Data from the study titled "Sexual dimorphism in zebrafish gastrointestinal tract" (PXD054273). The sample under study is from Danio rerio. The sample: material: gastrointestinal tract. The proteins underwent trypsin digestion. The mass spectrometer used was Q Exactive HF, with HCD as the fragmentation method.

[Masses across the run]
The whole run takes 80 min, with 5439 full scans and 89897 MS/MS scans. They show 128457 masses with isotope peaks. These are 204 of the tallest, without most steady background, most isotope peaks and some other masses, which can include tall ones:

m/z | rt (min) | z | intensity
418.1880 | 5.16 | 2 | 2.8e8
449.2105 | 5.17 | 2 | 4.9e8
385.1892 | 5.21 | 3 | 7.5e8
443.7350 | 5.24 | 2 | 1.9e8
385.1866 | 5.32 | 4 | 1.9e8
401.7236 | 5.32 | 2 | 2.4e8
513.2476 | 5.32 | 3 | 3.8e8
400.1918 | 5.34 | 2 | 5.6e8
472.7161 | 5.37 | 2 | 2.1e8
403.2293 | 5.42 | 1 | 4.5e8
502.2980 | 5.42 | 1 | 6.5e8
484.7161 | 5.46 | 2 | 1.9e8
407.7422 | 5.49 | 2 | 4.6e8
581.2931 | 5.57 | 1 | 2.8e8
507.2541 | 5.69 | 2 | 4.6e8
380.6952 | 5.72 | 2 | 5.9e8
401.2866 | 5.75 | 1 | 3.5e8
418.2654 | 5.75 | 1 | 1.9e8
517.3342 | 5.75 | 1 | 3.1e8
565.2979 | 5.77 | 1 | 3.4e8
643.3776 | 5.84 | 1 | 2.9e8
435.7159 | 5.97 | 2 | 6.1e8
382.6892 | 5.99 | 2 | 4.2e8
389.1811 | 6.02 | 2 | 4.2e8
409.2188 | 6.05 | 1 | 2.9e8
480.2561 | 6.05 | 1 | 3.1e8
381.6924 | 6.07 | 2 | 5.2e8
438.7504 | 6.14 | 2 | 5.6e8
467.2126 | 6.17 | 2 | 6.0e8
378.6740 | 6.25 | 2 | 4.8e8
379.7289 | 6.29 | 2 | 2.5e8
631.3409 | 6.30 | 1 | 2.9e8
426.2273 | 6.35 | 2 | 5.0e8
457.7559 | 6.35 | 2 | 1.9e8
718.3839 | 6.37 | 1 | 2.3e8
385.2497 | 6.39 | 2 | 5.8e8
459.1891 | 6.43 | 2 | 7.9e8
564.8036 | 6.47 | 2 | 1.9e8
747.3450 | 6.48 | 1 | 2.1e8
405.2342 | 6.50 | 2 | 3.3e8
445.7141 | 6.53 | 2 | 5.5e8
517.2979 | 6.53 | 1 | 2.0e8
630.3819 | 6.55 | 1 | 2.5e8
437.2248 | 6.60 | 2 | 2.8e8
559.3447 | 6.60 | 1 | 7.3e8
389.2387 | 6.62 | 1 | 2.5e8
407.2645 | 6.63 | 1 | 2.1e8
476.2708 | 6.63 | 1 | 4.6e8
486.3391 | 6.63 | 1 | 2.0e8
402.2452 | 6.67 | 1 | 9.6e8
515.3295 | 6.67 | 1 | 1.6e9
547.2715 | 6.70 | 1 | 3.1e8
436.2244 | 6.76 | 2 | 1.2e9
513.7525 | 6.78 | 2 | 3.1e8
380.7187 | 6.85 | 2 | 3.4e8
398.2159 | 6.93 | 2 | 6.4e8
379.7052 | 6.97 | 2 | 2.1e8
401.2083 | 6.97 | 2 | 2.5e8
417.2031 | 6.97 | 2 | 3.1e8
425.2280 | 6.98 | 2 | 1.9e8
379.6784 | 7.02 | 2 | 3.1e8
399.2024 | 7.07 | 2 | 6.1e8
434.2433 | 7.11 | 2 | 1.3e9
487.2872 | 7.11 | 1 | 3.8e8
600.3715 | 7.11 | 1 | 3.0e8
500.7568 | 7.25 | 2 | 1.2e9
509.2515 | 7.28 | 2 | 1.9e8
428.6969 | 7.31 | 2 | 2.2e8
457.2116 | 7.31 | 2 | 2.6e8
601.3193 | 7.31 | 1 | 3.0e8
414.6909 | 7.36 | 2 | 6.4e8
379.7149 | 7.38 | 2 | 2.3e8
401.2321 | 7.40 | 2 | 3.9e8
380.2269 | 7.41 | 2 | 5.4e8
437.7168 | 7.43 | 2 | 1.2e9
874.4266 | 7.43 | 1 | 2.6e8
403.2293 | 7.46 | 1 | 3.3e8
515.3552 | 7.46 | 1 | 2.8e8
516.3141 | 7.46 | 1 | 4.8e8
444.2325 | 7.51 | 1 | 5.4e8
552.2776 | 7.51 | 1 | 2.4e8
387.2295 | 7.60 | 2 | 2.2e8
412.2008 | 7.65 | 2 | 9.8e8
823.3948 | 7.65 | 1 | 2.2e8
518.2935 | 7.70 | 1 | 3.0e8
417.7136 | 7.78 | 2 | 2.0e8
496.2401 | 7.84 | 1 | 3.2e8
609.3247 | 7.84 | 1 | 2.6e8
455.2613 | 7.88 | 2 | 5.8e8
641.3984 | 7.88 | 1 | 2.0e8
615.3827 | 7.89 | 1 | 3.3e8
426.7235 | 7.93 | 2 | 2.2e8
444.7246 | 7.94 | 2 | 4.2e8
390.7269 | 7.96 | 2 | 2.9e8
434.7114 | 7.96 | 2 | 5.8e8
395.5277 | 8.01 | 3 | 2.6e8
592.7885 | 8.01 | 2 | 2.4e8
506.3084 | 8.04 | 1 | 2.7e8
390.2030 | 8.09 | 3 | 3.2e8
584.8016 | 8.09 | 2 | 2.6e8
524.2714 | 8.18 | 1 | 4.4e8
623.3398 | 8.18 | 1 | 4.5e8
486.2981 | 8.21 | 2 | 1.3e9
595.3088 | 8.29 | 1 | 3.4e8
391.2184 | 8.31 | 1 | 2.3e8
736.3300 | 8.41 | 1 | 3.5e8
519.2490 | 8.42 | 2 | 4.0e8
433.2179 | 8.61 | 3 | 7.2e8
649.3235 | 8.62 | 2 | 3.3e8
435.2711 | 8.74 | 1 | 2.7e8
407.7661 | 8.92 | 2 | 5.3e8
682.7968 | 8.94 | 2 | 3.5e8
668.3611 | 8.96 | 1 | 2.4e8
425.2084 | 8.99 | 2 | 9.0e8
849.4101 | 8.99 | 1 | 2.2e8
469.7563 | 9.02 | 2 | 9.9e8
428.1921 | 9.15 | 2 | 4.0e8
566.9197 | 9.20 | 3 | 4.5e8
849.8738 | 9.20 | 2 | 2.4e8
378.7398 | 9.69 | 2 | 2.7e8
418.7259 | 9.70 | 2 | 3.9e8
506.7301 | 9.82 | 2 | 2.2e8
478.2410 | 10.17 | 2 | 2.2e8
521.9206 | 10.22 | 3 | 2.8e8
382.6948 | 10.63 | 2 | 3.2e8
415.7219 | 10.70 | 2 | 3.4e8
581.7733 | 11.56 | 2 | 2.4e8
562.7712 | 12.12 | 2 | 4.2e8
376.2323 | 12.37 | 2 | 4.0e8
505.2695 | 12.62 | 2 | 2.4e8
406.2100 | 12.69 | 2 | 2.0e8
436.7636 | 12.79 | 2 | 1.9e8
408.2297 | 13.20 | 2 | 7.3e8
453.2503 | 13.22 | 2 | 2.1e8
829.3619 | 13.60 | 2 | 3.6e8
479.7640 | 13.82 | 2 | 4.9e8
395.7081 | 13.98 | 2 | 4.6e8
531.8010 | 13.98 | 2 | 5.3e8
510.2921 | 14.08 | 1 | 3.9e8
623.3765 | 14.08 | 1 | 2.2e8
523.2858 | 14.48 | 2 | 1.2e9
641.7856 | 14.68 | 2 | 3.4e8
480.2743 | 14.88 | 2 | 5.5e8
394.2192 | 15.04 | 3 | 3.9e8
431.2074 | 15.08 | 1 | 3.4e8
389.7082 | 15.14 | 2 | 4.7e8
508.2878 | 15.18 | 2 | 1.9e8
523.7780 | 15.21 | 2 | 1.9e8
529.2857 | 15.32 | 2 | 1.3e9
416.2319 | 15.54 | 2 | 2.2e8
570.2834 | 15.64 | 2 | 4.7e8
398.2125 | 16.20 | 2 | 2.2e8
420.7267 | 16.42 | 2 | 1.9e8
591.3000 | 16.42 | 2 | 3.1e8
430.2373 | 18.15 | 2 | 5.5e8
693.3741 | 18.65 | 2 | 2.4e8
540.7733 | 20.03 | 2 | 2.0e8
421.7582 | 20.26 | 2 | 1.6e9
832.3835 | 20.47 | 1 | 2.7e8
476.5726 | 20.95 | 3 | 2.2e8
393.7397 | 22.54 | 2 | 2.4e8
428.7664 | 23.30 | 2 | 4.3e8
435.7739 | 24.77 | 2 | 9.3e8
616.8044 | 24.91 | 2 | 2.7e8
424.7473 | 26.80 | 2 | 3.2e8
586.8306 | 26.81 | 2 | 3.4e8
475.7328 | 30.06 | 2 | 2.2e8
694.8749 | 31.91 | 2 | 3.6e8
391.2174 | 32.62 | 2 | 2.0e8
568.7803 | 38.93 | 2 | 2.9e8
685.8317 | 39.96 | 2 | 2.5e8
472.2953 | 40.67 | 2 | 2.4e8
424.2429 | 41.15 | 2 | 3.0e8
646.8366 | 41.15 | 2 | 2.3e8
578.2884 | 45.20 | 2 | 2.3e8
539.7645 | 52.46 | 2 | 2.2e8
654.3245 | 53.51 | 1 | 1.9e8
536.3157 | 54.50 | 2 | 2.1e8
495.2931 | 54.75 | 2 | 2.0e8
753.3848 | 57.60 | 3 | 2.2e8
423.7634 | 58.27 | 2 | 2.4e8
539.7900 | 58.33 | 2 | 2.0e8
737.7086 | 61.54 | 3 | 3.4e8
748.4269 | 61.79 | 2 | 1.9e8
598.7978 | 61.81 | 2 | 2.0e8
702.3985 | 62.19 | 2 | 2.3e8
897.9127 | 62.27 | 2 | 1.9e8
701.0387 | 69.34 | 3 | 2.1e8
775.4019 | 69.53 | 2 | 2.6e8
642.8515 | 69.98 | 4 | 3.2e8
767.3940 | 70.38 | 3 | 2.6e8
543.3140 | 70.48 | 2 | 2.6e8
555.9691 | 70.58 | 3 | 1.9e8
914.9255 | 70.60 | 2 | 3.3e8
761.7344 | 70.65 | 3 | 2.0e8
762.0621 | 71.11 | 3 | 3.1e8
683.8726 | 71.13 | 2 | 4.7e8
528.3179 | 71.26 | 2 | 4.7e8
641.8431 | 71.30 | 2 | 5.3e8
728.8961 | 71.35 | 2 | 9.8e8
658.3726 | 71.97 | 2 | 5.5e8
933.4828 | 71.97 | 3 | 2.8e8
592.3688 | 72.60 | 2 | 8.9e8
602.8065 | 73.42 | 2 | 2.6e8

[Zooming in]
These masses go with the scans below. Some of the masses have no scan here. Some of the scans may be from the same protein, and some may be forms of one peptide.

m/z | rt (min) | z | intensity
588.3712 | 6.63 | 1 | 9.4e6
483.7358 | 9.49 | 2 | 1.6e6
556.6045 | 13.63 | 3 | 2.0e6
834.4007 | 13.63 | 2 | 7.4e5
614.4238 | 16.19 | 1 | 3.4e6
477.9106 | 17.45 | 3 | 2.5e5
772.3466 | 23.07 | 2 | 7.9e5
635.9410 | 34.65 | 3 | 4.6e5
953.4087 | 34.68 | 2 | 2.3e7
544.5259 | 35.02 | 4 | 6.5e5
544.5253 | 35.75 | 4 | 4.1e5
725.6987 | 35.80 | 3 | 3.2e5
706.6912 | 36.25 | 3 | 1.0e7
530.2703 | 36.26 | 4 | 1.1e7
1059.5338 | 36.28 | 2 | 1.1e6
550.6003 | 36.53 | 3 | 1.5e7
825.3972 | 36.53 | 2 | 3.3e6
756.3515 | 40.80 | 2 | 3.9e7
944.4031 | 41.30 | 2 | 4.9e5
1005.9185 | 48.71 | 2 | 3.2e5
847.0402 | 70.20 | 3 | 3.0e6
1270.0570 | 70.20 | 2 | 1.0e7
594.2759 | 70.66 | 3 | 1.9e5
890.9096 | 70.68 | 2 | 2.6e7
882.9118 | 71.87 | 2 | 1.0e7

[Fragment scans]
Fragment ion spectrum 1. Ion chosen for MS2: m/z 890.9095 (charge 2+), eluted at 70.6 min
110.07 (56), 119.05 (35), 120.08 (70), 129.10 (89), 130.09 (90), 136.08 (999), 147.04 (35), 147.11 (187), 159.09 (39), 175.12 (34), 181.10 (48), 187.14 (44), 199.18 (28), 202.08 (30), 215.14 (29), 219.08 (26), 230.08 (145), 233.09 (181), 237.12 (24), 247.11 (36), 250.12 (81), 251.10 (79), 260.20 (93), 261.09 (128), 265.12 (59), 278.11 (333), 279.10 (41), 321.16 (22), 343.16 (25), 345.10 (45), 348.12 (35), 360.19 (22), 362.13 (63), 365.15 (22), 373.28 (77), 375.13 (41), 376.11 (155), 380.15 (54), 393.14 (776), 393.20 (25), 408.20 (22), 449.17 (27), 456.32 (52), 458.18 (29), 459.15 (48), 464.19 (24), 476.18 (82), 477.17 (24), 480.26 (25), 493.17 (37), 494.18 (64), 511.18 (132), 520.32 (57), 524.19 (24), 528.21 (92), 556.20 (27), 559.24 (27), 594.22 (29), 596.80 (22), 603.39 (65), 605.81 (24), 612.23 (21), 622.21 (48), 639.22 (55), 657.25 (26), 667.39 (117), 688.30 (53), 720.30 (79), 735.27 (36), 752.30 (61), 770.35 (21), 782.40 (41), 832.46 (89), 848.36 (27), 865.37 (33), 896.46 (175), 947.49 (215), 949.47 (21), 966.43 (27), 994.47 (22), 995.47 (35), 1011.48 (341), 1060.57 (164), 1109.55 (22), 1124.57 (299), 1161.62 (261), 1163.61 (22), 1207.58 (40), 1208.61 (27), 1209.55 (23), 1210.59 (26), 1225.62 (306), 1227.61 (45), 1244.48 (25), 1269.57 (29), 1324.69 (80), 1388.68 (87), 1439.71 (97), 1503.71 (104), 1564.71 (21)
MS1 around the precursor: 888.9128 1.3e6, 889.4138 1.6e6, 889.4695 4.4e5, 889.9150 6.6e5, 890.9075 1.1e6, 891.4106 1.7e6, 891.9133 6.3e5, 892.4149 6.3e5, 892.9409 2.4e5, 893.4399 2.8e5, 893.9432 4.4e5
Peak identities: Imm-F (120.08), y1-H2O (129.10), y1-NH3 (130.09), Imm-Y (136.08), y1 (147.11), internal TL-CO (187.14), internal ND-CO (202.08), internal TL (215.14), internal ND (230.08), internal YT-CO (237.12), internal YT-H2O (247.11), a2 (250.12), internal DY-CO (251.10), y2 (260.20), b2-NH3 (261.09), internal YT (265.12), b2 (278.11), internal DY (279.10), internal LDN (343.16), internal DND (345.10), internal DYT-H2O (362.13), a3 (365.15), y3 (373.28), b3-H2O (375.13), b3-NH3 (376.11), internal DYT (380.15), b3 (393.14), internal FM(ox)L (408.20), y4-CH4SO (456.32), y4 (520.32), internal NDFM(ox) (524.19), a4 (528.21), b4 (556.20), b5 (657.25), y5 (667.39), y7-CH4SO (832.46), y7 (896.46), y8-CH4SO (947.49), y8 (1011.48), y9-CH4SO (1060.57), y9 (1124.57), y10-CH4SO (1161.62), y10 (1225.62), b10-NH3 (1244.48), y11-CH4SO (1324.69), y11 (1388.68), y12-CH4SO (1439.71), y12 (1503.71)
Candidate peptides:
1. YNDYTLDNDFM(ox)LIK (99%)
From: Zgc:92590 isoform X1 (zgc:92590, A0AC58HGA1)

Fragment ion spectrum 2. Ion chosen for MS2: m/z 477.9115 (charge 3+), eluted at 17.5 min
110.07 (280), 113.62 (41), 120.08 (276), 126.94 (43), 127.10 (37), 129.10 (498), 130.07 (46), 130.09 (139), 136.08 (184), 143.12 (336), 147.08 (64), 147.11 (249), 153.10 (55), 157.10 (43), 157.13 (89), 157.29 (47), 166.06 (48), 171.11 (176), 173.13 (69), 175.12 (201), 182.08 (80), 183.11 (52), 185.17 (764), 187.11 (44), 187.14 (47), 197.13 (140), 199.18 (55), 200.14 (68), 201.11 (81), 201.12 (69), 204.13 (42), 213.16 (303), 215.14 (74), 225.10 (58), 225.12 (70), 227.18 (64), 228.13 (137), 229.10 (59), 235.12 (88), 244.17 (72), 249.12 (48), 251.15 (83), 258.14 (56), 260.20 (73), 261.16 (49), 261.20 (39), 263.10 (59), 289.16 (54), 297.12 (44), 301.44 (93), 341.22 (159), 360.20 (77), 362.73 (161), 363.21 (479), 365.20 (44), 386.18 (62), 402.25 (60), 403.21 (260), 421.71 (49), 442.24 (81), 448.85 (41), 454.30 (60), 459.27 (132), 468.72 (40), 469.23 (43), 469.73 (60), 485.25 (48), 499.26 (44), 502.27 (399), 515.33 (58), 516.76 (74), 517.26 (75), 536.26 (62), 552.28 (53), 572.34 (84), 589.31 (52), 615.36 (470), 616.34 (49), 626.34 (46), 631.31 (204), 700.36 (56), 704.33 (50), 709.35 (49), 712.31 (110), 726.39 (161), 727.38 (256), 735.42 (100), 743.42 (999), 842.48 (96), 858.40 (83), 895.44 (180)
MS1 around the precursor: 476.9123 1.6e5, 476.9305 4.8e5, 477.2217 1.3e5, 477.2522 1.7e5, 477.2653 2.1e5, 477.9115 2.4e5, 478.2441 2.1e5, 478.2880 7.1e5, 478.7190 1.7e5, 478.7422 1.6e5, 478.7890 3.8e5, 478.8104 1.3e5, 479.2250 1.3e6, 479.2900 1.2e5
Peak identities: Imm-H (110.07), Imm-Y (136.08), a2 (143.12), b2-H2O (153.10), b2 (171.11), y1 (175.12), b3 (258.14), y2 (289.16), y3 (360.20), y4-NH3 (442.24), y4 (459.27), y8++ (516.76), y8++ isotope (517.26), y9++ (552.28), y5 (572.34), y11++ (631.31), y6 (735.42), y7 (895.44)
Candidate peptides:
1. AVSAAHC(cam)YLVANR (99%)
From: Zgc:92590 isoform X1 (zgc:92590, A0AC58HGA1)

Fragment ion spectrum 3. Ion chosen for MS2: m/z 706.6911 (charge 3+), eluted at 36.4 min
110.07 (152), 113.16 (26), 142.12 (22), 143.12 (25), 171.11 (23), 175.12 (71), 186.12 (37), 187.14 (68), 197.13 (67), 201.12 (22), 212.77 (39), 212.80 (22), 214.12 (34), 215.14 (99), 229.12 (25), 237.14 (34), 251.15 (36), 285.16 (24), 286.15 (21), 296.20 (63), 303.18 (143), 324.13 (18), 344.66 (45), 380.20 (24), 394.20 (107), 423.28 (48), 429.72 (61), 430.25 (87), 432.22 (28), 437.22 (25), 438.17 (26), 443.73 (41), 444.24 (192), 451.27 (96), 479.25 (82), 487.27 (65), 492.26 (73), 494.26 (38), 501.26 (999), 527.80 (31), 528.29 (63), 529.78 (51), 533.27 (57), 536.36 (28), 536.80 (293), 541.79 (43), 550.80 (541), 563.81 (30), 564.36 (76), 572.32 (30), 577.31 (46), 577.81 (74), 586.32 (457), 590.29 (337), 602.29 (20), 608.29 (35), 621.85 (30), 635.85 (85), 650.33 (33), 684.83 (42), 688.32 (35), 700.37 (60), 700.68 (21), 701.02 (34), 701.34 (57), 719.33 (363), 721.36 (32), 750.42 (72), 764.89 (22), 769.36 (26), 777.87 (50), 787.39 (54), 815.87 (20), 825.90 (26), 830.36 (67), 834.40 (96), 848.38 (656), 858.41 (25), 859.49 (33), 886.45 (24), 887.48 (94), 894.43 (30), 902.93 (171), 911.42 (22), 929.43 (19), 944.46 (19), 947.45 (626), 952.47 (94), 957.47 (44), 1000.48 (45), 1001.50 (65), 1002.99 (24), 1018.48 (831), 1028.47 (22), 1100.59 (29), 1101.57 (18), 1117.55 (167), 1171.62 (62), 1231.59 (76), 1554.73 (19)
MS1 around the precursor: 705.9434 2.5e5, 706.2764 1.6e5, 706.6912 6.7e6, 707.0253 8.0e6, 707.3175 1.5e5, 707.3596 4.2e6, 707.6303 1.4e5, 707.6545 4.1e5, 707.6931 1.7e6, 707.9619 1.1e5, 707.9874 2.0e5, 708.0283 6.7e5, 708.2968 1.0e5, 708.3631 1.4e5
Peak identities: Imm-H (110.07), internal LG-CO (143.12), internal LG (171.11), y1 (175.12), internal NV-CO (186.12), a2 (187.14), b2-H2O (197.13), internal TV (201.12), internal NV (214.12), b2 (215.14), internal VE (229.12), internal VH (237.14), internal HL (251.15), internal NVA (285.16), y2-NH3 (286.15), b3-H2O (296.20), y2 (303.18), internal GEH (324.13), a4 (423.28), y3 (432.22), internal HLGE (437.22), internal GEHN (438.17), b8++ (444.24), b4 (451.27), b9-H2O++ (492.26), b9++ (501.26), y4 (533.27), b10-H2O++ (541.79), b10++ (550.80), b11-H2O++ (577.31), b11-NH3++ (577.81), b11++ (586.32), y5 (590.29), y16+++ (602.29), b12++ (635.85), y12++ (684.83), b13++ (700.37), prec-H2O+++ (700.68), prec-NH3+++ (701.02), y6 (719.33), b7 (750.42), b14++ (764.89), y14++ (777.87), y7-H2O (830.36), y15++ (834.40), y7 (848.38), a8 (859.49), b8 (887.48), y16-NH3++ (894.43), y16++ (902.93), y8-H2O (929.43), y8 (947.45), y17++ (952.47), y9-H2O (1000.48), y18++ (1002.99), y9 (1018.48), b10 (1100.59), y10 (1117.55), b11 (1171.62), y11 (1231.59), y14 (1554.73)
Candidate peptides:
1. LTVHLGEHNVAVEEGTEQR (99%)
From: Zgc:92590 isoform X1 (zgc:92590, A0AC58HGA1)

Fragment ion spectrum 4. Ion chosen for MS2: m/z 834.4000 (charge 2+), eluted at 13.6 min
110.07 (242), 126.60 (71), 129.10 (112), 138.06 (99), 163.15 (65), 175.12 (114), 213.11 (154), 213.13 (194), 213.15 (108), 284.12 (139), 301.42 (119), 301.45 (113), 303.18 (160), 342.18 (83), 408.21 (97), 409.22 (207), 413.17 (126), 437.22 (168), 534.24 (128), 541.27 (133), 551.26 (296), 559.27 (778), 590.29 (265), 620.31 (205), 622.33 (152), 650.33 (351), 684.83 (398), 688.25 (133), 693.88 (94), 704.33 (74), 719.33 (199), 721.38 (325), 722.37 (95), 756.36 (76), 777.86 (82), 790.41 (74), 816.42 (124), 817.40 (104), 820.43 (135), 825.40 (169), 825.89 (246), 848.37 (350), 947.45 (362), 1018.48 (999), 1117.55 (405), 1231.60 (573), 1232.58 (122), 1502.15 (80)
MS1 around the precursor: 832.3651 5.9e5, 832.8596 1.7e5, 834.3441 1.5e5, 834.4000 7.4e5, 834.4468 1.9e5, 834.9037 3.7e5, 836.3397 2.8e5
Compared with scan 3, this peptide measures about 450.27 Da lighter. The peaks in common include that scan's y6, y7, y8, y9, y10, y11, y12++ and y14++. Moved by the same mass: that scan's b8 to 437.22 (b4 here), b10 to 650.33 (b6 here), b11 to 721.38 (b7 here).
Peak identities: Imm-H (110.07), y1 (175.12), y2 (303.18), a4 (409.22), b4 (437.22), b5-NH3 (534.24), b5 (551.26), y10++ (559.27), y5 (590.29), b6 (650.33), y12++ (684.83), b7-NH3 (704.33), y6 (719.33), b7 (721.38), y14++ (777.86), b8 (820.43), prec-H2O++ (825.40), prec-NH3++ (825.89), y7 (848.37), y8 (947.45), y9 (1018.48), y10 (1117.55), y11 (1231.60)
Candidate peptides:
1. LGEHNVAVEEGTEQR (99%)
From: Zgc:92590 isoform X1 (zgc:92590, A0AC58HGA1)

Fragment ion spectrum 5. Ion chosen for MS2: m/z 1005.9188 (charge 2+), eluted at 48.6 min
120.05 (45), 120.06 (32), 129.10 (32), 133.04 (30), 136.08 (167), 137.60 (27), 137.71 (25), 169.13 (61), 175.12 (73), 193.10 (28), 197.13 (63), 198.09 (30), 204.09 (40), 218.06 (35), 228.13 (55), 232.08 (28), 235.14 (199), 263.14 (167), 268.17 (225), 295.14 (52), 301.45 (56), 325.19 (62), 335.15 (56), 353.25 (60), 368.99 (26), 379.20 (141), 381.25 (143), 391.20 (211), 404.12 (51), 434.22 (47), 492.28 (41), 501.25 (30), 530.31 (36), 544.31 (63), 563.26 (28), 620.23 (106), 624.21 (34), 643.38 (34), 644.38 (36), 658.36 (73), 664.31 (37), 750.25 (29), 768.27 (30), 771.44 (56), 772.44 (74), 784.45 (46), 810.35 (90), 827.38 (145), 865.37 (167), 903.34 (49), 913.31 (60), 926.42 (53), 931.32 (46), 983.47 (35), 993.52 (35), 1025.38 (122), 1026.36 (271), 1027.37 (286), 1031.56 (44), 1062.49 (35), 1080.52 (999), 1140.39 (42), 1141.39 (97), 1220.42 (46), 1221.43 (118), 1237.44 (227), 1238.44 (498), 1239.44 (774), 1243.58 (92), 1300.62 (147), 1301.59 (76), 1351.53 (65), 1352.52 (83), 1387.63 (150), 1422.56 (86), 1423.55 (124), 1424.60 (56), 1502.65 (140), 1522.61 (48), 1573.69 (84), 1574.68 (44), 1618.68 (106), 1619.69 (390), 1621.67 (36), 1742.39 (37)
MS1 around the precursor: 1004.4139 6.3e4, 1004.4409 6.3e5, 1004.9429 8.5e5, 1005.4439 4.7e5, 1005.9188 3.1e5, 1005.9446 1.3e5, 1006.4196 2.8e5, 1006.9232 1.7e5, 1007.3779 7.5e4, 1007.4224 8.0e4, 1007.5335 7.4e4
Peak identities: Imm-C(cam) (133.04), Imm-Y (136.08), y1 (175.12), a2 (193.10), y2 (335.15), internal GC(cam)AD (404.12), y3 (434.22), y4 (563.26), b6 (624.21), y5 (664.31), b8-H2O (750.25), b8 (768.27), y6-NH3 (810.35), y6 (827.38), a9 (903.34), b9-H2O (913.31), y7 (926.42), b9 (931.32), y8 (983.47), y9-H2O (1062.49), y9 (1080.52), y10 (1243.58), y11 (1300.62), y12 (1387.63), y13 (1502.65), y14 (1573.69)
Candidate peptides:
1. GYGC(cam)ADSGYPGVYTEVC(cam)R (99%)
From: Zgc:92590 isoform X1 (zgc:92590, A0AC58HGA1)

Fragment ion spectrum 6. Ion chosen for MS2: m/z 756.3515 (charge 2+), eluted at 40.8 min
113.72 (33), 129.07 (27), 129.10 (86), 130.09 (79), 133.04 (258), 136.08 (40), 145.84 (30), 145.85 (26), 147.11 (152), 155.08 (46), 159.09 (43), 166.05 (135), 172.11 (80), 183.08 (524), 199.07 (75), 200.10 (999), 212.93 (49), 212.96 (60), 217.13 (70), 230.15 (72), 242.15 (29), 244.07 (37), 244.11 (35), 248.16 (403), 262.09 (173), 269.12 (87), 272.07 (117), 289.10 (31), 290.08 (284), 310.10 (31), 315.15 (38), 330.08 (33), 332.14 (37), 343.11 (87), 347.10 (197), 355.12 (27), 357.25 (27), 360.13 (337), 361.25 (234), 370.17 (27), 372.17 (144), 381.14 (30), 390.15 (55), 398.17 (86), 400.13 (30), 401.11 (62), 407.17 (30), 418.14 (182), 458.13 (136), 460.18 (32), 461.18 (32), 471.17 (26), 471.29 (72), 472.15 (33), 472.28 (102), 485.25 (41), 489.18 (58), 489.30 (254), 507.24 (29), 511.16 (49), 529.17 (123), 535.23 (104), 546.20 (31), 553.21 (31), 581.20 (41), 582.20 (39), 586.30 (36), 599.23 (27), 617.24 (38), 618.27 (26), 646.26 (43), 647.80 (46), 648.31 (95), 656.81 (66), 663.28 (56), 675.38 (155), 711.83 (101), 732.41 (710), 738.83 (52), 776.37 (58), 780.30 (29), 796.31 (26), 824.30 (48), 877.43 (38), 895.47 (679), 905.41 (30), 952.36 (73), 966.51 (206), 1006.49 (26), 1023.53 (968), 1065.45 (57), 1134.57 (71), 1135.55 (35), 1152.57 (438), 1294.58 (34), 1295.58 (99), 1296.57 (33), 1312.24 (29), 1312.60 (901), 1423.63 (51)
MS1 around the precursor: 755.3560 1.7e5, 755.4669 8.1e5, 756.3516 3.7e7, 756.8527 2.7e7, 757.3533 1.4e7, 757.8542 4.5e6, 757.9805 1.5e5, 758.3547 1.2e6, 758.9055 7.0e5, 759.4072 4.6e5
Peak identities: internal GA (129.07), y1-H2O (129.10), y1-NH3 (130.09), Imm-C(cam) (133.04), Imm-Y (136.08), y1 (147.11), Imm-W (159.09), a2 (172.11), b2-NH3 (183.08), b2 (200.10), y2-H2O (230.15), internal QI (242.15), internal GW (244.11), y2 (248.16), internal C(cam)E-CO (262.09), internal C(cam)E-H2O (272.07), internal QC(cam) (289.10), internal C(cam)E (290.08), internal WQ (315.15), a3 (332.14), b3-NH3 (343.11), internal C(cam)EG (347.10), b3 (360.13), y3 (361.25), internal GWQ (372.17), internal QC(cam)E-H2O (400.13), internal YGW (407.17), internal QC(cam)E (418.14), a4 (461.18), b4-H2O (471.17), y4-H2O (471.29), b4-NH3 (472.15), y4-NH3 (472.28), internal GWQI (485.25), b4 (489.18), y4 (489.30), b5-NH3 (529.17), internal YGWQ (535.23), b5 (546.20), b6-H2O (599.23), b6 (617.24), y11-H2O++ (647.80), y11++ (656.81), y5 (675.38), y12-H2O++ (711.83), y6 (732.41), b7 (780.30), y7 (895.47), y8 (966.51), y9 (1023.53), y10-H2O (1134.57), y10-NH3 (1135.55), y10 (1152.57), y11-NH3 (1295.58), y11 (1312.60), y12-NH3 (1423.63)
Candidate peptides:
1. AQC(cam)EGAYGWQITK (99%)
From: Zgc:92590 isoform X1 (zgc:92590, A0AC58HGA1)

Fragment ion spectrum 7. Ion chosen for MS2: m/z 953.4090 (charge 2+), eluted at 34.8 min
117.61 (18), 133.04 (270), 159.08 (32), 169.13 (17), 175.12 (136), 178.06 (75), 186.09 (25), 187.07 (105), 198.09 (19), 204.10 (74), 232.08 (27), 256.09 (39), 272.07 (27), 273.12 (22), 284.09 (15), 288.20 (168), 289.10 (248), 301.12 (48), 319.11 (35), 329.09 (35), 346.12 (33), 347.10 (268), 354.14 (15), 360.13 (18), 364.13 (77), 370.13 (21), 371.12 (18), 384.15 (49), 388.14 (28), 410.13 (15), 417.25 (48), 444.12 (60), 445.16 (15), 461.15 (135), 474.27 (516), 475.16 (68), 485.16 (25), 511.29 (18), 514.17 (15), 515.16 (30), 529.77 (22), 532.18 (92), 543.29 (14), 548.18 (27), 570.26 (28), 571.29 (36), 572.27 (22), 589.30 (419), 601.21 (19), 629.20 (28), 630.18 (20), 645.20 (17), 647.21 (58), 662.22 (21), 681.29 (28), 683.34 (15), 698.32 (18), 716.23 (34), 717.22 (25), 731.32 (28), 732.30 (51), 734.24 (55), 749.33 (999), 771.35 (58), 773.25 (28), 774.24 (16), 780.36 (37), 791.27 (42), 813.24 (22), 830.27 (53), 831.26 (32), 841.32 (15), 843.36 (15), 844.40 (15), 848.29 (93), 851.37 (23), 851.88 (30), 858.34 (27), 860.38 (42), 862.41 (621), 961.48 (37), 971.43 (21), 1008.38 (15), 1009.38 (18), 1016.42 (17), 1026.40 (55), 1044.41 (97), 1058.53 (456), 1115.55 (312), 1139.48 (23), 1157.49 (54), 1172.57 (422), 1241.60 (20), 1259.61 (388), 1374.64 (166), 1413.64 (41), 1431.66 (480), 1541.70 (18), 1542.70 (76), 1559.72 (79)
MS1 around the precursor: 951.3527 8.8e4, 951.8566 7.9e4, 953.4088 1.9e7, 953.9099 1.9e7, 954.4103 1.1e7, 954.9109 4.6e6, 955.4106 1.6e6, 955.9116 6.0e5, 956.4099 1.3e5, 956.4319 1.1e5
Peak identities: Imm-C(cam) (133.04), a2 (159.08), y1 (175.12), internal QG (186.09), b2 (187.07), internal AC(cam) (232.08), y2 (288.20), internal C(cam)Q (289.10), internal QGD (301.12), a3 (319.11), b3-H2O (329.09), internal C(cam)QG (346.12), b3 (347.10), internal AC(cam)Q (360.13), y3 (417.25), internal C(cam)QGD (461.15), y4 (474.27), b4 (475.16), b5-H2O (514.17), b5-NH3 (515.16), y9++ (529.77), b5 (532.18), y5-H2O (571.29), y5-NH3 (572.27), y5 (589.30), b6-H2O (629.20), b6-NH3 (630.18), b6 (647.21), b7-H2O (716.23), b7-NH3 (717.22), y6-H2O (731.32), y6-NH3 (732.30), b7 (734.24), y6 (749.33), y15-H2O++ (771.35), b8-H2O (773.25), b8-NH3 (774.24), y15++ (780.36), b8 (791.27), b9-H2O (830.27), b9-NH3 (831.26), y7-H2O (844.40), b9 (848.29), y16-H2O++ (851.37), y16-H2O++ isotope (851.88), y16++ (860.38), y7 (862.41), y8 (961.48), a11 (1016.42), b11-H2O (1026.40), b11 (1044.41), y9 (1058.53), y10 (1115.55), b12-H2O (1139.48), b12 (1157.49), y11 (1172.57), y12-H2O (1241.60), y12 (1259.61), y13 (1374.64), y14-H2O (1413.64), y14 (1431.66), y15-H2O (1541.70), y15-NH3 (1542.70), y15 (1559.72)
Candidate peptides:
1. DAC(cam)QGDSGGPVIC(cam)N(deam)GELR (99%)
From: Zgc:92590 isoform X1 (zgc:92590, A0AC58HGA1)

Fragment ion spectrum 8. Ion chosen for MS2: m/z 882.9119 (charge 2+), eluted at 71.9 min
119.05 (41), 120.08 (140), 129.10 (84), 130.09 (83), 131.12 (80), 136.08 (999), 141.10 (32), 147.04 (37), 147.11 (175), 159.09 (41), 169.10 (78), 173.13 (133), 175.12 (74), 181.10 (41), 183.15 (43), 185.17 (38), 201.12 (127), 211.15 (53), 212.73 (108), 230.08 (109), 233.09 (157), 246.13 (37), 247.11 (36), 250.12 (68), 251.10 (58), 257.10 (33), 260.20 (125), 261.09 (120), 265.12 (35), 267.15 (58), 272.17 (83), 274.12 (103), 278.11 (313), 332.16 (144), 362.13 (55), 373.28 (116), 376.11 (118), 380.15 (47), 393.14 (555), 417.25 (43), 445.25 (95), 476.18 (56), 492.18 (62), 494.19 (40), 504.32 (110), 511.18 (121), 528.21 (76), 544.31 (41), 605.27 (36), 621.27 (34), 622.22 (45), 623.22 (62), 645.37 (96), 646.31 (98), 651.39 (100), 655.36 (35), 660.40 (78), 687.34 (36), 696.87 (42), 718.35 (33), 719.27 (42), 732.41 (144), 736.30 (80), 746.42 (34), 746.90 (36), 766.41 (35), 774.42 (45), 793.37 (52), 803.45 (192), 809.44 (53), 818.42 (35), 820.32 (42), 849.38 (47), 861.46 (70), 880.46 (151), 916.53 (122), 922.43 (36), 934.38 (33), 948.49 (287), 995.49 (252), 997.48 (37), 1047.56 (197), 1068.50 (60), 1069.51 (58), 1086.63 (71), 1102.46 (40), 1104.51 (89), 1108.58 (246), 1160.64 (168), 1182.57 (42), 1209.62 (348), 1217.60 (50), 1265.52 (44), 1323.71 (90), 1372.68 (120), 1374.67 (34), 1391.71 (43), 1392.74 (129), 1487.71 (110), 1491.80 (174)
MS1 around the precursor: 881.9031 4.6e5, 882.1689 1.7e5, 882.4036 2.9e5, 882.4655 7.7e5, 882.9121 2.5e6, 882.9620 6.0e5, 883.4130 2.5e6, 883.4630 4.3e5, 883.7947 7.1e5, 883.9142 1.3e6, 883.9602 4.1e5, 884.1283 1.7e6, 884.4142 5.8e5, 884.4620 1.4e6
Against scan 1, the neutral mass is about 16.00 Da lighter. Shared peaks include scan 1's b2, b3, y1, y2 and y3. Moved by the same mass: that scan's y4 to 504.32, y5 to 651.39, y7 to 880.46, y8 to 995.49, y9 to 1108.58.
Peak identities: Imm-F (120.08), y1-H2O (129.10), y1-NH3 (130.09), Imm-Y (136.08), y1 (147.11), internal ND (230.08), internal YT-H2O (247.11), a2 (250.12), y2 (260.20), b2-NH3 (261.09), internal YT (265.12), b2 (278.11), internal DYT-H2O (362.13), y3 (373.28), b3-NH3 (376.11), internal DYT (380.15), b3 (393.14), internal DNDF (492.18), internal NDYT (494.19), y4 (504.32), y5 (651.39), y6 (766.41), y7 (880.46), y8 (995.49), y9 (1108.58), y10 (1209.62), y11 (1372.68), y12 (1487.71)
Candidate peptides:
1. YNDYTLDNDFMLIK (99%)
From: Zgc:92590 isoform X1 (zgc:92590, A0AC58HGA1)

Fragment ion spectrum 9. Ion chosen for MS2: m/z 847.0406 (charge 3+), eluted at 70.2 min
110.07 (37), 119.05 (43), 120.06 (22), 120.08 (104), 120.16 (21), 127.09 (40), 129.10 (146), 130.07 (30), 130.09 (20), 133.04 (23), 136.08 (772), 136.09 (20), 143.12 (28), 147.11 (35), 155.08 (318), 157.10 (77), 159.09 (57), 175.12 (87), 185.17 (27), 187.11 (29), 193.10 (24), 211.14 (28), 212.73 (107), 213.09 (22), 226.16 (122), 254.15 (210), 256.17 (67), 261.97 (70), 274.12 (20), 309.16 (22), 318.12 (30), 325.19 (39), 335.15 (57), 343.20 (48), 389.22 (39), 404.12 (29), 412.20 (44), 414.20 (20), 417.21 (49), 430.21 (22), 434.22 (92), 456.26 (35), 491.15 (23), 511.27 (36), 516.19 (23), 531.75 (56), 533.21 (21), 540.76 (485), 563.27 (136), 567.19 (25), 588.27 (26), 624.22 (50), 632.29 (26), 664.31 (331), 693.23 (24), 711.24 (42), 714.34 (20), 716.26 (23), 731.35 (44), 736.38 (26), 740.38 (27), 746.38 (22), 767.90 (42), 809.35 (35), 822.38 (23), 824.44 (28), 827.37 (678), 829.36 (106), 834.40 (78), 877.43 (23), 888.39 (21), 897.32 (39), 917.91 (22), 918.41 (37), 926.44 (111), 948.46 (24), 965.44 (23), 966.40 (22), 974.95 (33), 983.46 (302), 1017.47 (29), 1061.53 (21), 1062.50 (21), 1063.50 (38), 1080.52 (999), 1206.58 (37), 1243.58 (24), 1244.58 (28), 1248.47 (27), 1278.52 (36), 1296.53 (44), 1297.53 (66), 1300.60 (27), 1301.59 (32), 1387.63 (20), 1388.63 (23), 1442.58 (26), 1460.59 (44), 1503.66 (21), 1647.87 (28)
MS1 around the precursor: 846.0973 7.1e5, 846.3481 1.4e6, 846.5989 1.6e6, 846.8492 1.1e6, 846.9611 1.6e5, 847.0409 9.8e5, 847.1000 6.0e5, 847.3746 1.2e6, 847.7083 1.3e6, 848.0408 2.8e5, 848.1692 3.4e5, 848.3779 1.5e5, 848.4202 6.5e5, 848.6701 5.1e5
Relative to scan 5, this peptide measures about 528.28 Da heavier. The peaks in common include that scan's y4, y5, y6, y8, y9, y10, y11 and y12. Moved by the same mass: that scan's b8 to 1296.53 (b13 here).
Peak identities: internal PG-CO (127.09), a2 (129.10), Imm-C(cam) (133.04), Imm-Y (136.08), internal PG (155.08), b2 (157.10), Imm-W (159.09), y1 (175.12), internal VS (187.11), internal PGV (254.15), b3 (256.17), internal SW (274.12), y2-NH3 (318.12), b4-H2O (325.19), y2 (335.15), b4 (343.20), internal GC(cam)AD (404.12), y6++ (414.20), internal YPGV (417.21), internal VSWG (430.21), y3 (434.22), b5-H2O (511.27), y9-H2O++ (531.75), y9++ (540.76), y4 (563.27), y5 (664.31), b7-H2O (731.35), y6 (827.37), y7 (926.44), y8 (983.46), y9-H2O (1062.50), y9-NH3 (1063.50), y9 (1080.52), y10 (1243.58), y10 isotope (1244.58), b13-H2O (1278.52), b13 (1296.53), b13 isotope (1297.53), y11 (1300.60), y12 (1387.63), y12 isotope (1388.63)
Candidate peptides:
1. GVVSWGYGC(cam)ADSGYPGVYTEVC(cam)R (99%)
From: Zgc:92590 isoform X1 (zgc:92590, A0AC58HGA1)

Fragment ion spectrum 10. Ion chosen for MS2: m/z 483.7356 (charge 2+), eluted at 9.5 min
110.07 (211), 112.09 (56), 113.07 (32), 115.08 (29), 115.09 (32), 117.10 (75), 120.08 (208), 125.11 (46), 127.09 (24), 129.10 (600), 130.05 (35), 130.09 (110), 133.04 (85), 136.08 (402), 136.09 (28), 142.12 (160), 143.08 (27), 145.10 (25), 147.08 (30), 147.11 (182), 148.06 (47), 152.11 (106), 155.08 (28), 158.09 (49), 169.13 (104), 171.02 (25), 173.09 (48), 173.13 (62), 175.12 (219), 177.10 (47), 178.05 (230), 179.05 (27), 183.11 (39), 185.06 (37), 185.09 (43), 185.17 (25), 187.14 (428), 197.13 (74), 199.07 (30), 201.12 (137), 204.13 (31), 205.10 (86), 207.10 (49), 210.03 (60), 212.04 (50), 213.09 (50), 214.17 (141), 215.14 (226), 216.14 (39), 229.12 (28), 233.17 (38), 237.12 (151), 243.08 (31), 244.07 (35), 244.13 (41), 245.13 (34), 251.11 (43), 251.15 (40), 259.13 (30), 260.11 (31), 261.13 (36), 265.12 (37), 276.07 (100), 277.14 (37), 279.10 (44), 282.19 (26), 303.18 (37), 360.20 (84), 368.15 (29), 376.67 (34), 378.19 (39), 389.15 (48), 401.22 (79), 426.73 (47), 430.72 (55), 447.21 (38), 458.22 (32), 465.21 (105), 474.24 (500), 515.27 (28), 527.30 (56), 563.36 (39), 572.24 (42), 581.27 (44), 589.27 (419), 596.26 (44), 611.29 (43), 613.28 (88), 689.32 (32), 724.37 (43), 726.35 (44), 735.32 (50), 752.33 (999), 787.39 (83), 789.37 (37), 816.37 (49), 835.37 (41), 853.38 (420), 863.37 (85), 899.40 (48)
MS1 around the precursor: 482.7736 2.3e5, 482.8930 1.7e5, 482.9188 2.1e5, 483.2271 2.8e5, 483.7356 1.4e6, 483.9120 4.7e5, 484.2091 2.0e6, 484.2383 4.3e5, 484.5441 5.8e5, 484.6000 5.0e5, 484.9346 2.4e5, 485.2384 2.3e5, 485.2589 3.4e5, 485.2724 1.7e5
Peak identities: Imm-R-NH3 (112.09), Imm-Y (136.08), y1-NH3 (158.09), y1 (175.12), a2 (187.14), b2-H2O (197.13), b2 (215.14), internal TY-CO (237.12), internal YD-CO (251.11), internal TY (265.12), internal YD (279.10), y2 (303.18), y3 (360.20), y6-NH3++ (368.15), y6++ (376.67), y4 (474.24), y5-NH3 (572.24), y5 (589.27), y6-NH3 (735.32), y6 (752.33), y7-H2O (835.37), y7 (853.38)
Candidate peptides:
1. LTYDNGQR (99%)
From: Zgc:92590 isoform X1 (zgc:92590, A0AC58HGA1)

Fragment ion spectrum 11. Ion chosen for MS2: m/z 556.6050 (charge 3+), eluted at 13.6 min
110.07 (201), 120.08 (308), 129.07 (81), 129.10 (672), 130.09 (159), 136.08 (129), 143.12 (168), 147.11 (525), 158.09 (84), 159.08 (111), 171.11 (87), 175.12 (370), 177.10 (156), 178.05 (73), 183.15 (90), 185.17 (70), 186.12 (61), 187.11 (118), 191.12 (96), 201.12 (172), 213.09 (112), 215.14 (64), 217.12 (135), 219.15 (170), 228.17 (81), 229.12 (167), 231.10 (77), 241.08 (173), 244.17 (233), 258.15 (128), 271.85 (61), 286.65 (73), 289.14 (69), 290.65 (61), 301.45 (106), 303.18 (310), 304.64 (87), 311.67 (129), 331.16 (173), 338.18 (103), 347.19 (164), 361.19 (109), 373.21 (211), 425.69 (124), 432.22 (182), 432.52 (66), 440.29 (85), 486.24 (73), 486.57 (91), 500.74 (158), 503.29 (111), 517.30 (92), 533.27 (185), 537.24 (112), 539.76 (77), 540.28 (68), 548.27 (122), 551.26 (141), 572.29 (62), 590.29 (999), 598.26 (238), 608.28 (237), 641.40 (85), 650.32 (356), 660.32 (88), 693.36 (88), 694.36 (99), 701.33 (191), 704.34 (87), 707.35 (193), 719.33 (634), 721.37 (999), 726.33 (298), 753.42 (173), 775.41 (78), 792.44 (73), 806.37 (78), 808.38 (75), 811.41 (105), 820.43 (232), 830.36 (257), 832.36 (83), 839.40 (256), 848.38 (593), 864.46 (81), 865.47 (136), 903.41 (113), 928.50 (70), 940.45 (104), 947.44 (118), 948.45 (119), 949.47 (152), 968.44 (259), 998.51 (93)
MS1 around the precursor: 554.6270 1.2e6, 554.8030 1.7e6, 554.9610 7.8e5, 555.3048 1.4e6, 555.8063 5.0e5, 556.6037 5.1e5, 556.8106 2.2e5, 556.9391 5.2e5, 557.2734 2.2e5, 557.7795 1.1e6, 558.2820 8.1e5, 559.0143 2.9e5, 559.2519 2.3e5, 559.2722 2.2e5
The same neutral mass as scan 4, in a different charge state and at about the same time. Recurring here: scan 4's b7, b8, y1, y2, y5, y6, y7 and y8.
Peak identities: Imm-H (110.07), a2 (143.12), y1-NH3 (158.09), internal GT (159.08), b2 (171.11), y1 (175.12), internal VE-CO (201.12), internal TE-H2O (213.09), internal VE (229.12), internal TE (231.10), y5-H2O++ (286.65), y2 (303.18), b7++ (361.19), y3 (432.22), y9-H2O++ (500.74), y4 (533.27), b10++ (539.76), b5 (551.26), y5 (590.29), b6 (650.32), y6-H2O (701.33), b7-NH3 (704.34), y6 (719.33), b7 (721.37), a8 (792.44), b8 (820.43), y7-H2O (830.36), y7 (848.38), y8 (947.44), y8 isotope (948.45), b9 (949.47)
Candidate peptides:
1. LGEHNVAVEEGTEQR (99%)
From: Zgc:92590 isoform X1 (zgc:92590, A0AC58HGA1)

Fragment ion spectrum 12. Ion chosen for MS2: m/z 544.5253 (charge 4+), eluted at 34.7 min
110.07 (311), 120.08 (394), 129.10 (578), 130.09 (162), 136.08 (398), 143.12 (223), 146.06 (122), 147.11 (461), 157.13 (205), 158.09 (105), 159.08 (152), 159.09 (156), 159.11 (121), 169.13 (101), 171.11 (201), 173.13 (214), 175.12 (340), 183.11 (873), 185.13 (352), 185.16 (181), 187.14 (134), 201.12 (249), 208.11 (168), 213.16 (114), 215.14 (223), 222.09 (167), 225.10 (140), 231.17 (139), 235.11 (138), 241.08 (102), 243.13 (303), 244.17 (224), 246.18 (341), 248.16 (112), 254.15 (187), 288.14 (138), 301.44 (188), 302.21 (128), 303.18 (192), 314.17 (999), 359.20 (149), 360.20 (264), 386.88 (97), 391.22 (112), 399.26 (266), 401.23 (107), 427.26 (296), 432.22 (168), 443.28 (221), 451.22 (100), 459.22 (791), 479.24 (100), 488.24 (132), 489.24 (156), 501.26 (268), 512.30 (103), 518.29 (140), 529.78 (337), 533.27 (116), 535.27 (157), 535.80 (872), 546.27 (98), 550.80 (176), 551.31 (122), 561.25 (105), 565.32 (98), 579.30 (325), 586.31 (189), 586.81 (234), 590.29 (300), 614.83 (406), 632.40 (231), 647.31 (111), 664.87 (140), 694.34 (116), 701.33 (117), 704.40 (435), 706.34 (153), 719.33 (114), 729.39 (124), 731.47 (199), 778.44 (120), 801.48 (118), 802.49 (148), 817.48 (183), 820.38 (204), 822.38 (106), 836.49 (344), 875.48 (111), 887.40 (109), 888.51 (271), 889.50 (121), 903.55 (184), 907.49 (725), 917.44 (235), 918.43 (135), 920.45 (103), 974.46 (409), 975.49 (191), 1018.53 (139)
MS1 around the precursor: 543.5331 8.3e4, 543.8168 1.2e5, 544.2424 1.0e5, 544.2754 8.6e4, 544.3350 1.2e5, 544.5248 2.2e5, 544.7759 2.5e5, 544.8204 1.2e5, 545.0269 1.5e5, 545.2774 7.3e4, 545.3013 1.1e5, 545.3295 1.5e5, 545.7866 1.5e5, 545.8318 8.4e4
Peak identities: Imm-H (110.07), y1-NH3 (158.09), y1 (175.12), a2 (187.14), b2 (215.14), y2 (303.18), b11+++ (391.22), y3 (432.22), b9++ (501.26), y4 (533.27), b10++ (550.80), b11++ (586.31), b11++ isotope (586.81), y5 (590.29), y6-H2O (701.33), y6 (719.33), y7-H2O (887.40)
Candidate peptides:
1. LTVHLGEHNVAVE(cam)EGTEQR (25%)
2. (cam)-LTVHLGEHNVAVEEGTEQR (20%)
3. LTVHLGEH(cam)NVAVEEGTEQR (10%)
4. LTVH(cam)LGEHNVAVEEGTEQR (10%)
From: Zgc:92590 isoform X1 (zgc:92590, A0AC58HGA1), if the peptide is right

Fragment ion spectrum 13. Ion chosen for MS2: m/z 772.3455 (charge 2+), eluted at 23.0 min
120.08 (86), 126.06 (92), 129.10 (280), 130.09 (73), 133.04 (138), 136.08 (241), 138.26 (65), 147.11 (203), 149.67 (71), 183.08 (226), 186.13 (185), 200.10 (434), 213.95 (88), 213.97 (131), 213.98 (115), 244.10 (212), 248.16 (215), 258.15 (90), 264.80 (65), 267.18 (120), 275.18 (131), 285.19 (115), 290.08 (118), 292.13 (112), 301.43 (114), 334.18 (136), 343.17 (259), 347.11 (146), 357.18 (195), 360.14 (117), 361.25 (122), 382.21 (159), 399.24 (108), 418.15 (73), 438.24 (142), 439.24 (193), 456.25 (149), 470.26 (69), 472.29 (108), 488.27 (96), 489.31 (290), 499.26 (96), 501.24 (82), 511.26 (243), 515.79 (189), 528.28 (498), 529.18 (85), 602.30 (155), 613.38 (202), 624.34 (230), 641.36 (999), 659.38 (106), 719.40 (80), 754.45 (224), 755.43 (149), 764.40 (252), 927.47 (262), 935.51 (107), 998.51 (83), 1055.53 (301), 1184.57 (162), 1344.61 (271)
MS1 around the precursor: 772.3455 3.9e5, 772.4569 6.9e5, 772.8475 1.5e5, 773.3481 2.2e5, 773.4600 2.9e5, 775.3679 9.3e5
Compared with scan 6, this peptide measures about 31.99 Da heavier. Recurring here: scan 6's b2, b3, y1, y2, y3 and y4. Shifted by that mass: that scan's y6 to 764.40, y7 to 927.47, y8 to 998.51, y9 to 1055.53, y10 to 1184.57.
Peak identities: y1-H2O (129.10), y1-NH3 (130.09), Imm-C(cam) (133.04), Imm-Y (136.08), y1 (147.11), b2-NH3 (183.08), b2 (200.10), y2 (248.16), internal GAY (292.13), internal C(cam)EG (347.11), b3 (360.14), y3 (361.25), internal QC(cam)E (418.15), y4-NH3 (472.29), y4 (489.31), y9++ (528.28), b5-NH3 (529.18), y6 (764.40), y7 (927.47), y8 (998.51), y9 (1055.53), y10 (1184.57), y11 (1344.61)
Candidate peptides:
1. AQC(cam)EGAYGW(diox)QITK (90%)
From: Zgc:92590 isoform X1 (zgc:92590, A0AC58HGA1)

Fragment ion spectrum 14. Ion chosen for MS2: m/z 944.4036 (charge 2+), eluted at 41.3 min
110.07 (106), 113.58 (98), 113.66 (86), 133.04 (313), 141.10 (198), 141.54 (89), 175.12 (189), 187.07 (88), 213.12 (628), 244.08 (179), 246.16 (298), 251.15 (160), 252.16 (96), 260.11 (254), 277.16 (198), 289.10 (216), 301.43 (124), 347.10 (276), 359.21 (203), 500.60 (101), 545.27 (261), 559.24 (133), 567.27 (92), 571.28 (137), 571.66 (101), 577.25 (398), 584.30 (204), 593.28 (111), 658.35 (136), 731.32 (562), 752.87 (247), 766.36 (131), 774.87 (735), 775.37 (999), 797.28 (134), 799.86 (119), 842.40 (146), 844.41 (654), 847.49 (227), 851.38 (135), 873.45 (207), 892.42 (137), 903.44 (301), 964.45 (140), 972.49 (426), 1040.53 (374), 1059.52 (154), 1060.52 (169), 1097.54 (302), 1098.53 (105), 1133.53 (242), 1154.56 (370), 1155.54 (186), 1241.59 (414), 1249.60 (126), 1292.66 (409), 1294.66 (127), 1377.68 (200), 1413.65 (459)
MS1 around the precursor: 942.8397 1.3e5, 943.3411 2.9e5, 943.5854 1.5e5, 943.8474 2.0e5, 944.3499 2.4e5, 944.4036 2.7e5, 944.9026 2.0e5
Against scan 7, this peptide measures about 18.01 Da lighter. Recurring here: that scan's b2, b3 and y1. Moved by the same mass: that scan's y5 to 571.28, y6 to 731.32, y7 to 844.41, y9 to 1040.53, y10 to 1097.54.
Peak identities: Imm-C(cam) (133.04), y1 (175.12), b2 (187.07), b3 (347.10), y5 (571.28), y6 (731.32), y7 (844.41), y16++ (851.38), y9 (1040.53), y10 (1097.54), y11 (1154.56), y12 (1241.59), y14 (1413.65)
Candidate peptides:
1. DAC(cam)QGDSGGPVIC(cam)N(-nh3)GELR (70%)
From: Zgc:92590 isoform X1 (zgc:92590, A0AC58HGA1), if the peptide is right

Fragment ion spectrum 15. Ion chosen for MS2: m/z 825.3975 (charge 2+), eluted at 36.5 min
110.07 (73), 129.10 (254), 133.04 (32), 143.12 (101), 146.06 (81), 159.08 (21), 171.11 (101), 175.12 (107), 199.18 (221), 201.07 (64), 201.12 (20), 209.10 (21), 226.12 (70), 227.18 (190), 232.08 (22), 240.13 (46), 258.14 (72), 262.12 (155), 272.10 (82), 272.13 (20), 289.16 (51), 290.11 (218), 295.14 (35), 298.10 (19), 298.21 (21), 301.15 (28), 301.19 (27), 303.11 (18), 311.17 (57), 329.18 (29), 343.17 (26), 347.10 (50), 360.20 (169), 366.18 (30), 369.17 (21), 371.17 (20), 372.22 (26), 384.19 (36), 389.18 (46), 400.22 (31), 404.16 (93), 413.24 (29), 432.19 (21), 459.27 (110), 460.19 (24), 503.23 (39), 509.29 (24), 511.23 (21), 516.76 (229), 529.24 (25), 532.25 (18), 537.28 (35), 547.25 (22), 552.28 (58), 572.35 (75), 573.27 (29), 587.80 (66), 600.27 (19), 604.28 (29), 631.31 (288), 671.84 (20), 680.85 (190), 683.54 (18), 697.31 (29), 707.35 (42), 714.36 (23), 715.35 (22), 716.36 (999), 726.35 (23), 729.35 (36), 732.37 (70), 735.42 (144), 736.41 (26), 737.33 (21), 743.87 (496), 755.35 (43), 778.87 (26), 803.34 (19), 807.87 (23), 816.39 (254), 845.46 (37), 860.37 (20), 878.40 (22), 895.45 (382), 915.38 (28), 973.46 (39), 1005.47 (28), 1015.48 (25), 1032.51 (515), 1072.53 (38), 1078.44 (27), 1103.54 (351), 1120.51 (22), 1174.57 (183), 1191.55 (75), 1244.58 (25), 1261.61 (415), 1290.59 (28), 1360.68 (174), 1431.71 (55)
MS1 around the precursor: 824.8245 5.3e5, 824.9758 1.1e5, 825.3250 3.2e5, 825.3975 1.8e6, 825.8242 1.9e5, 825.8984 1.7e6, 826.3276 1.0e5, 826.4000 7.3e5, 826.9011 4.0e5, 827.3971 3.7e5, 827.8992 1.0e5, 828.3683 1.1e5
Compared with scan 2, the neutral mass is about 218.07 Da heavier. The peaks in common include scan 2's y3, y4, y5, y6, y7, y8++, y9++ and y11++. Moved by the same mass: that scan's b2 to 389.18 (b3 here).
Peak identities: Imm-H (110.07), Imm-C(cam) (133.04), internal AV-CO (143.12), internal SA (159.08), internal AV (171.11), y1 (175.12), internal AH (209.10), internal AVS-H2O (240.13), internal AVS (258.14), a2 (262.12), b2-H2O (272.10), y2-NH3 (272.13), y2 (289.16), b2 (290.11), internal HC(cam) (298.10), internal AVSA (329.18), y3-NH3 (343.17), y3 (360.20), b7-H2O++ (369.17), b3-H2O (371.17), b3 (389.18), y4 (459.27), y8++ (516.76), b5-H2O (529.24), b5 (547.25), y9++ (552.28), y5 (572.35), y10++ (587.80), b6-H2O (600.27), y11++ (631.31), y12-H2O++ (671.84), y12++ (680.85), y13-H2O++ (707.35), y13++ (716.36), y6 (735.42), b7-H2O (737.33), b7 (755.35), prec-H2O++ (816.39), y7 (895.45), b8 (915.38), y8-NH3 (1015.48), y8 (1032.51), b9 (1078.44), y9 (1103.54), y10 (1174.57), y11-NH3 (1244.58), y11 (1261.61), b11 (1290.59), y12 (1360.68), y13 (1431.71)
Candidate peptides:
1. W(diox)AVSAAHC(cam)YLVANR (90%)
From: Zgc:92590 isoform X1 (zgc:92590, A0AC58HGA1)

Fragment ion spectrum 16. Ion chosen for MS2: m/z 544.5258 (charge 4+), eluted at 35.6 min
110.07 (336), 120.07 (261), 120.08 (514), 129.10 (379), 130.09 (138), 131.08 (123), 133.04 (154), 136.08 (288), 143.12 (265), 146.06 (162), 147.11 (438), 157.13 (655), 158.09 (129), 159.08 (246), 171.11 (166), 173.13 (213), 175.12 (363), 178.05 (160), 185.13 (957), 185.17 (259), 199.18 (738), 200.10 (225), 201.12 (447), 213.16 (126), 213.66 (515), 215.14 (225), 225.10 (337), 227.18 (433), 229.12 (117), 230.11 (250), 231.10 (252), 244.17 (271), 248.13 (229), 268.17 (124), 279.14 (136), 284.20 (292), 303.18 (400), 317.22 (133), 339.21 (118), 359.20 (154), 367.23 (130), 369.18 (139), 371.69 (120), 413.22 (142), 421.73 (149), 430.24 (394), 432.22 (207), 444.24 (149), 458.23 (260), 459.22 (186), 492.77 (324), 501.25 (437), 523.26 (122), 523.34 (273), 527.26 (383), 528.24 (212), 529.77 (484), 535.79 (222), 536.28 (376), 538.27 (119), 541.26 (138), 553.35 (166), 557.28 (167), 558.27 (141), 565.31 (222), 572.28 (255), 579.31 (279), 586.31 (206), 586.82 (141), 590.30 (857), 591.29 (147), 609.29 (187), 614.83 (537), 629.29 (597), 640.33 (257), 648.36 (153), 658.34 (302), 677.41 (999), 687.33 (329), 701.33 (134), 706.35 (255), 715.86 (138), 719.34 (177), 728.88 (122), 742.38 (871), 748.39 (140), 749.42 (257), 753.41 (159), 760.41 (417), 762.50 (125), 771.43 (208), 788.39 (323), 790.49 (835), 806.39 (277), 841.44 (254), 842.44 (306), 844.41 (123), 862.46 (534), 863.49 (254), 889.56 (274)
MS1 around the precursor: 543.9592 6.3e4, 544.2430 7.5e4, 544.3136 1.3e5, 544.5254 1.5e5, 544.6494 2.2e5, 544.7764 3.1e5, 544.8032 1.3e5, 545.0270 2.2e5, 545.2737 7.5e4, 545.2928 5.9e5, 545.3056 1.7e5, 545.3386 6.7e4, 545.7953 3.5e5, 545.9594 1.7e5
Peak identities: Imm-H (110.07), y1-NH3 (158.09), y1 (175.12), b2 (215.14), y2 (303.18), y3 (432.22), b9++ (529.77), y5-H2O (572.28), b10++ (579.31), y5 (590.30), b11++ (614.83), y6-H2O (701.33), y6 (719.34), b13++ (728.88)
Candidate peptides:
1. LTVHLGEH(cam)NVAVEEGTEQR (35%)
2. LTVH(cam)LGEHNVAVEEGTEQR (20%)
3. LTVHLGE(cam)HNVAVEEGTEQR (15%)
4. (cam)-LTVHLGEHNVAVEEGTEQR (5%)
From: Zgc:92590 isoform X1 (zgc:92590, A0AC58HGA1), if the peptide is right

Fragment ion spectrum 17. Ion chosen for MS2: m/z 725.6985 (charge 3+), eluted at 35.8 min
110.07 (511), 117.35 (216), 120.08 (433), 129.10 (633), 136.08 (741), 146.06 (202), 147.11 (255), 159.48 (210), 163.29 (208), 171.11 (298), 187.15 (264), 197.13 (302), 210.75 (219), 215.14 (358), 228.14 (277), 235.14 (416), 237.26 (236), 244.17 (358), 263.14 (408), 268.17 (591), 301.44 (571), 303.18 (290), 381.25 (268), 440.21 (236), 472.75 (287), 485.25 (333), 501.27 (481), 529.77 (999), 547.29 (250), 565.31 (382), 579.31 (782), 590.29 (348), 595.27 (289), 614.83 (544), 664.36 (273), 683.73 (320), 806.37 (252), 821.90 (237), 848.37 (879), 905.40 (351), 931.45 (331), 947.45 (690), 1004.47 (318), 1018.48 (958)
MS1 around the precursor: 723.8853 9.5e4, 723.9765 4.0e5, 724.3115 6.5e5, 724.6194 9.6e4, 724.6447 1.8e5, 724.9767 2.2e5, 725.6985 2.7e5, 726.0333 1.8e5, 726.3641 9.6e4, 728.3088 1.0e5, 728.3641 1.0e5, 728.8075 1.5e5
Compared with scan 3, this peptide measures about 57.02 Da heavier. Recurring here: scan 3's b2, y2, y5, y7, y8 and y9. Moved by the same mass, divided by the ion's charge: scan 3's b8++ to 472.75, b9++ to 529.77, b10++ to 579.31, b11++ to 614.83, b12++ to 664.36.
Peak identities: Imm-H (110.07), internal LG (171.11), a2 (187.15), b2-H2O (197.13), b2 (215.14), y2 (303.18), b8++ (472.75), b9++ (529.77), b10++ (579.31), y5 (590.29), b11++ (614.83), b12++ (664.36), y14++ (806.37), y7 (848.37), y16++ (931.45), y8 (947.45), y9 (1018.48)
Candidate peptides:
1. LTVHLGEH(cam)NVAVEEGTEQR (50%)
2. LTVHLGE(cam)HNVAVEEGTEQR (20%)
From: Zgc:92590 isoform X1 (zgc:92590, A0AC58HGA1), if the peptide is right

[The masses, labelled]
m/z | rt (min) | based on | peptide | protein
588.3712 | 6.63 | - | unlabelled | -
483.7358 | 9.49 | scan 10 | LTYDNGQR | Zgc:92590 isoform X1 (A0AC58HGA1)
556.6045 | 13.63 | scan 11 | LGEHNVAVEEGTEQR | Zgc:92590 isoform X1 (A0AC58HGA1)
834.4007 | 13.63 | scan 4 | LGEHNVAVEEGTEQR | Zgc:92590 isoform X1 (A0AC58HGA1)
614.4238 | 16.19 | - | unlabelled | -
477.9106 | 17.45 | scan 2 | AVSAAHC(cam)YLVANR | Zgc:92590 isoform X1 (A0AC58HGA1)
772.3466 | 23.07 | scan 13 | AQC(cam)EGAYGW(diox)QITK | Zgc:92590 isoform X1 (A0AC58HGA1)
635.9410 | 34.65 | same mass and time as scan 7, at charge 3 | DAC(cam)QGDSGGPVIC(cam)N(deam)GELR | Zgc:92590 isoform X1 (A0AC58HGA1)
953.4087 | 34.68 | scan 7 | DAC(cam)QGDSGGPVIC(cam)N(deam)GELR | Zgc:92590 isoform X1 (A0AC58HGA1)
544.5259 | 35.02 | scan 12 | LTVHLGEHNVAVE(cam)EGTEQR (only a guess) | Zgc:92590 isoform X1 (A0AC58HGA1), if the peptide is right
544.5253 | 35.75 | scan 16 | LTVHLGEH(cam)NVAVEEGTEQR (only a guess) | Zgc:92590 isoform X1 (A0AC58HGA1), if the peptide is right
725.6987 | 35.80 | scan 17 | LTVHLGEH(cam)NVAVEEGTEQR (uncertain) | Zgc:92590 isoform X1 (A0AC58HGA1), if the peptide is right
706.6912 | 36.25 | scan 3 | LTVHLGEHNVAVEEGTEQR | Zgc:92590 isoform X1 (A0AC58HGA1)
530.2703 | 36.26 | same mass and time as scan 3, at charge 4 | LTVHLGEHNVAVEEGTEQR | Zgc:92590 isoform X1 (A0AC58HGA1)
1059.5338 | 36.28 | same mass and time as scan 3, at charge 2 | LTVHLGEHNVAVEEGTEQR | Zgc:92590 isoform X1 (A0AC58HGA1)
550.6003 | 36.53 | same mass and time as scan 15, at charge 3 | W(diox)AVSAAHC(cam)YLVANR | Zgc:92590 isoform X1 (A0AC58HGA1)
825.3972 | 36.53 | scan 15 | W(diox)AVSAAHC(cam)YLVANR | Zgc:92590 isoform X1 (A0AC58HGA1)
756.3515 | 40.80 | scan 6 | AQC(cam)EGAYGWQITK | Zgc:92590 isoform X1 (A0AC58HGA1)
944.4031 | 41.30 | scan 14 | DAC(cam)QGDSGGPVIC(cam)N(-nh3)GELR (uncertain) | Zgc:92590 isoform X1 (A0AC58HGA1), if the peptide is right
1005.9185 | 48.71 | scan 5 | GYGC(cam)ADSGYPGVYTEVC(cam)R | Zgc:92590 isoform X1 (A0AC58HGA1)
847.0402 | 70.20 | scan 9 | GVVSWGYGC(cam)ADSGYPGVYTEVC(cam)R | Zgc:92590 isoform X1 (A0AC58HGA1)
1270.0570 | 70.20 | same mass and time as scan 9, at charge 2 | GVVSWGYGC(cam)ADSGYPGVYTEVC(cam)R | Zgc:92590 isoform X1 (A0AC58HGA1)
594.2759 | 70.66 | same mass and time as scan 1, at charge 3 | YNDYTLDNDFM(ox)LIK | Zgc:92590 isoform X1 (A0AC58HGA1)
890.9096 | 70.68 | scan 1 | YNDYTLDNDFM(ox)LIK | Zgc:92590 isoform X1 (A0AC58HGA1)
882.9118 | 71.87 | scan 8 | YNDYTLDNDFMLIK | Zgc:92590 isoform X1 (A0AC58HGA1)

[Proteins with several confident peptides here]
- Scans 1, 2, 3, 4, 5, 6, 7, 8, 9, 10, 11, 13 and 15: 10 peptides of Zgc:92590 isoform X1 (zgc:92590, A0AC58HGA1). These scans cover residues 38-45, 56-88, 100-113, 170-182 and 195-235 of its 247 residues. Scans 12, 14, 16 and 17 may belong here too.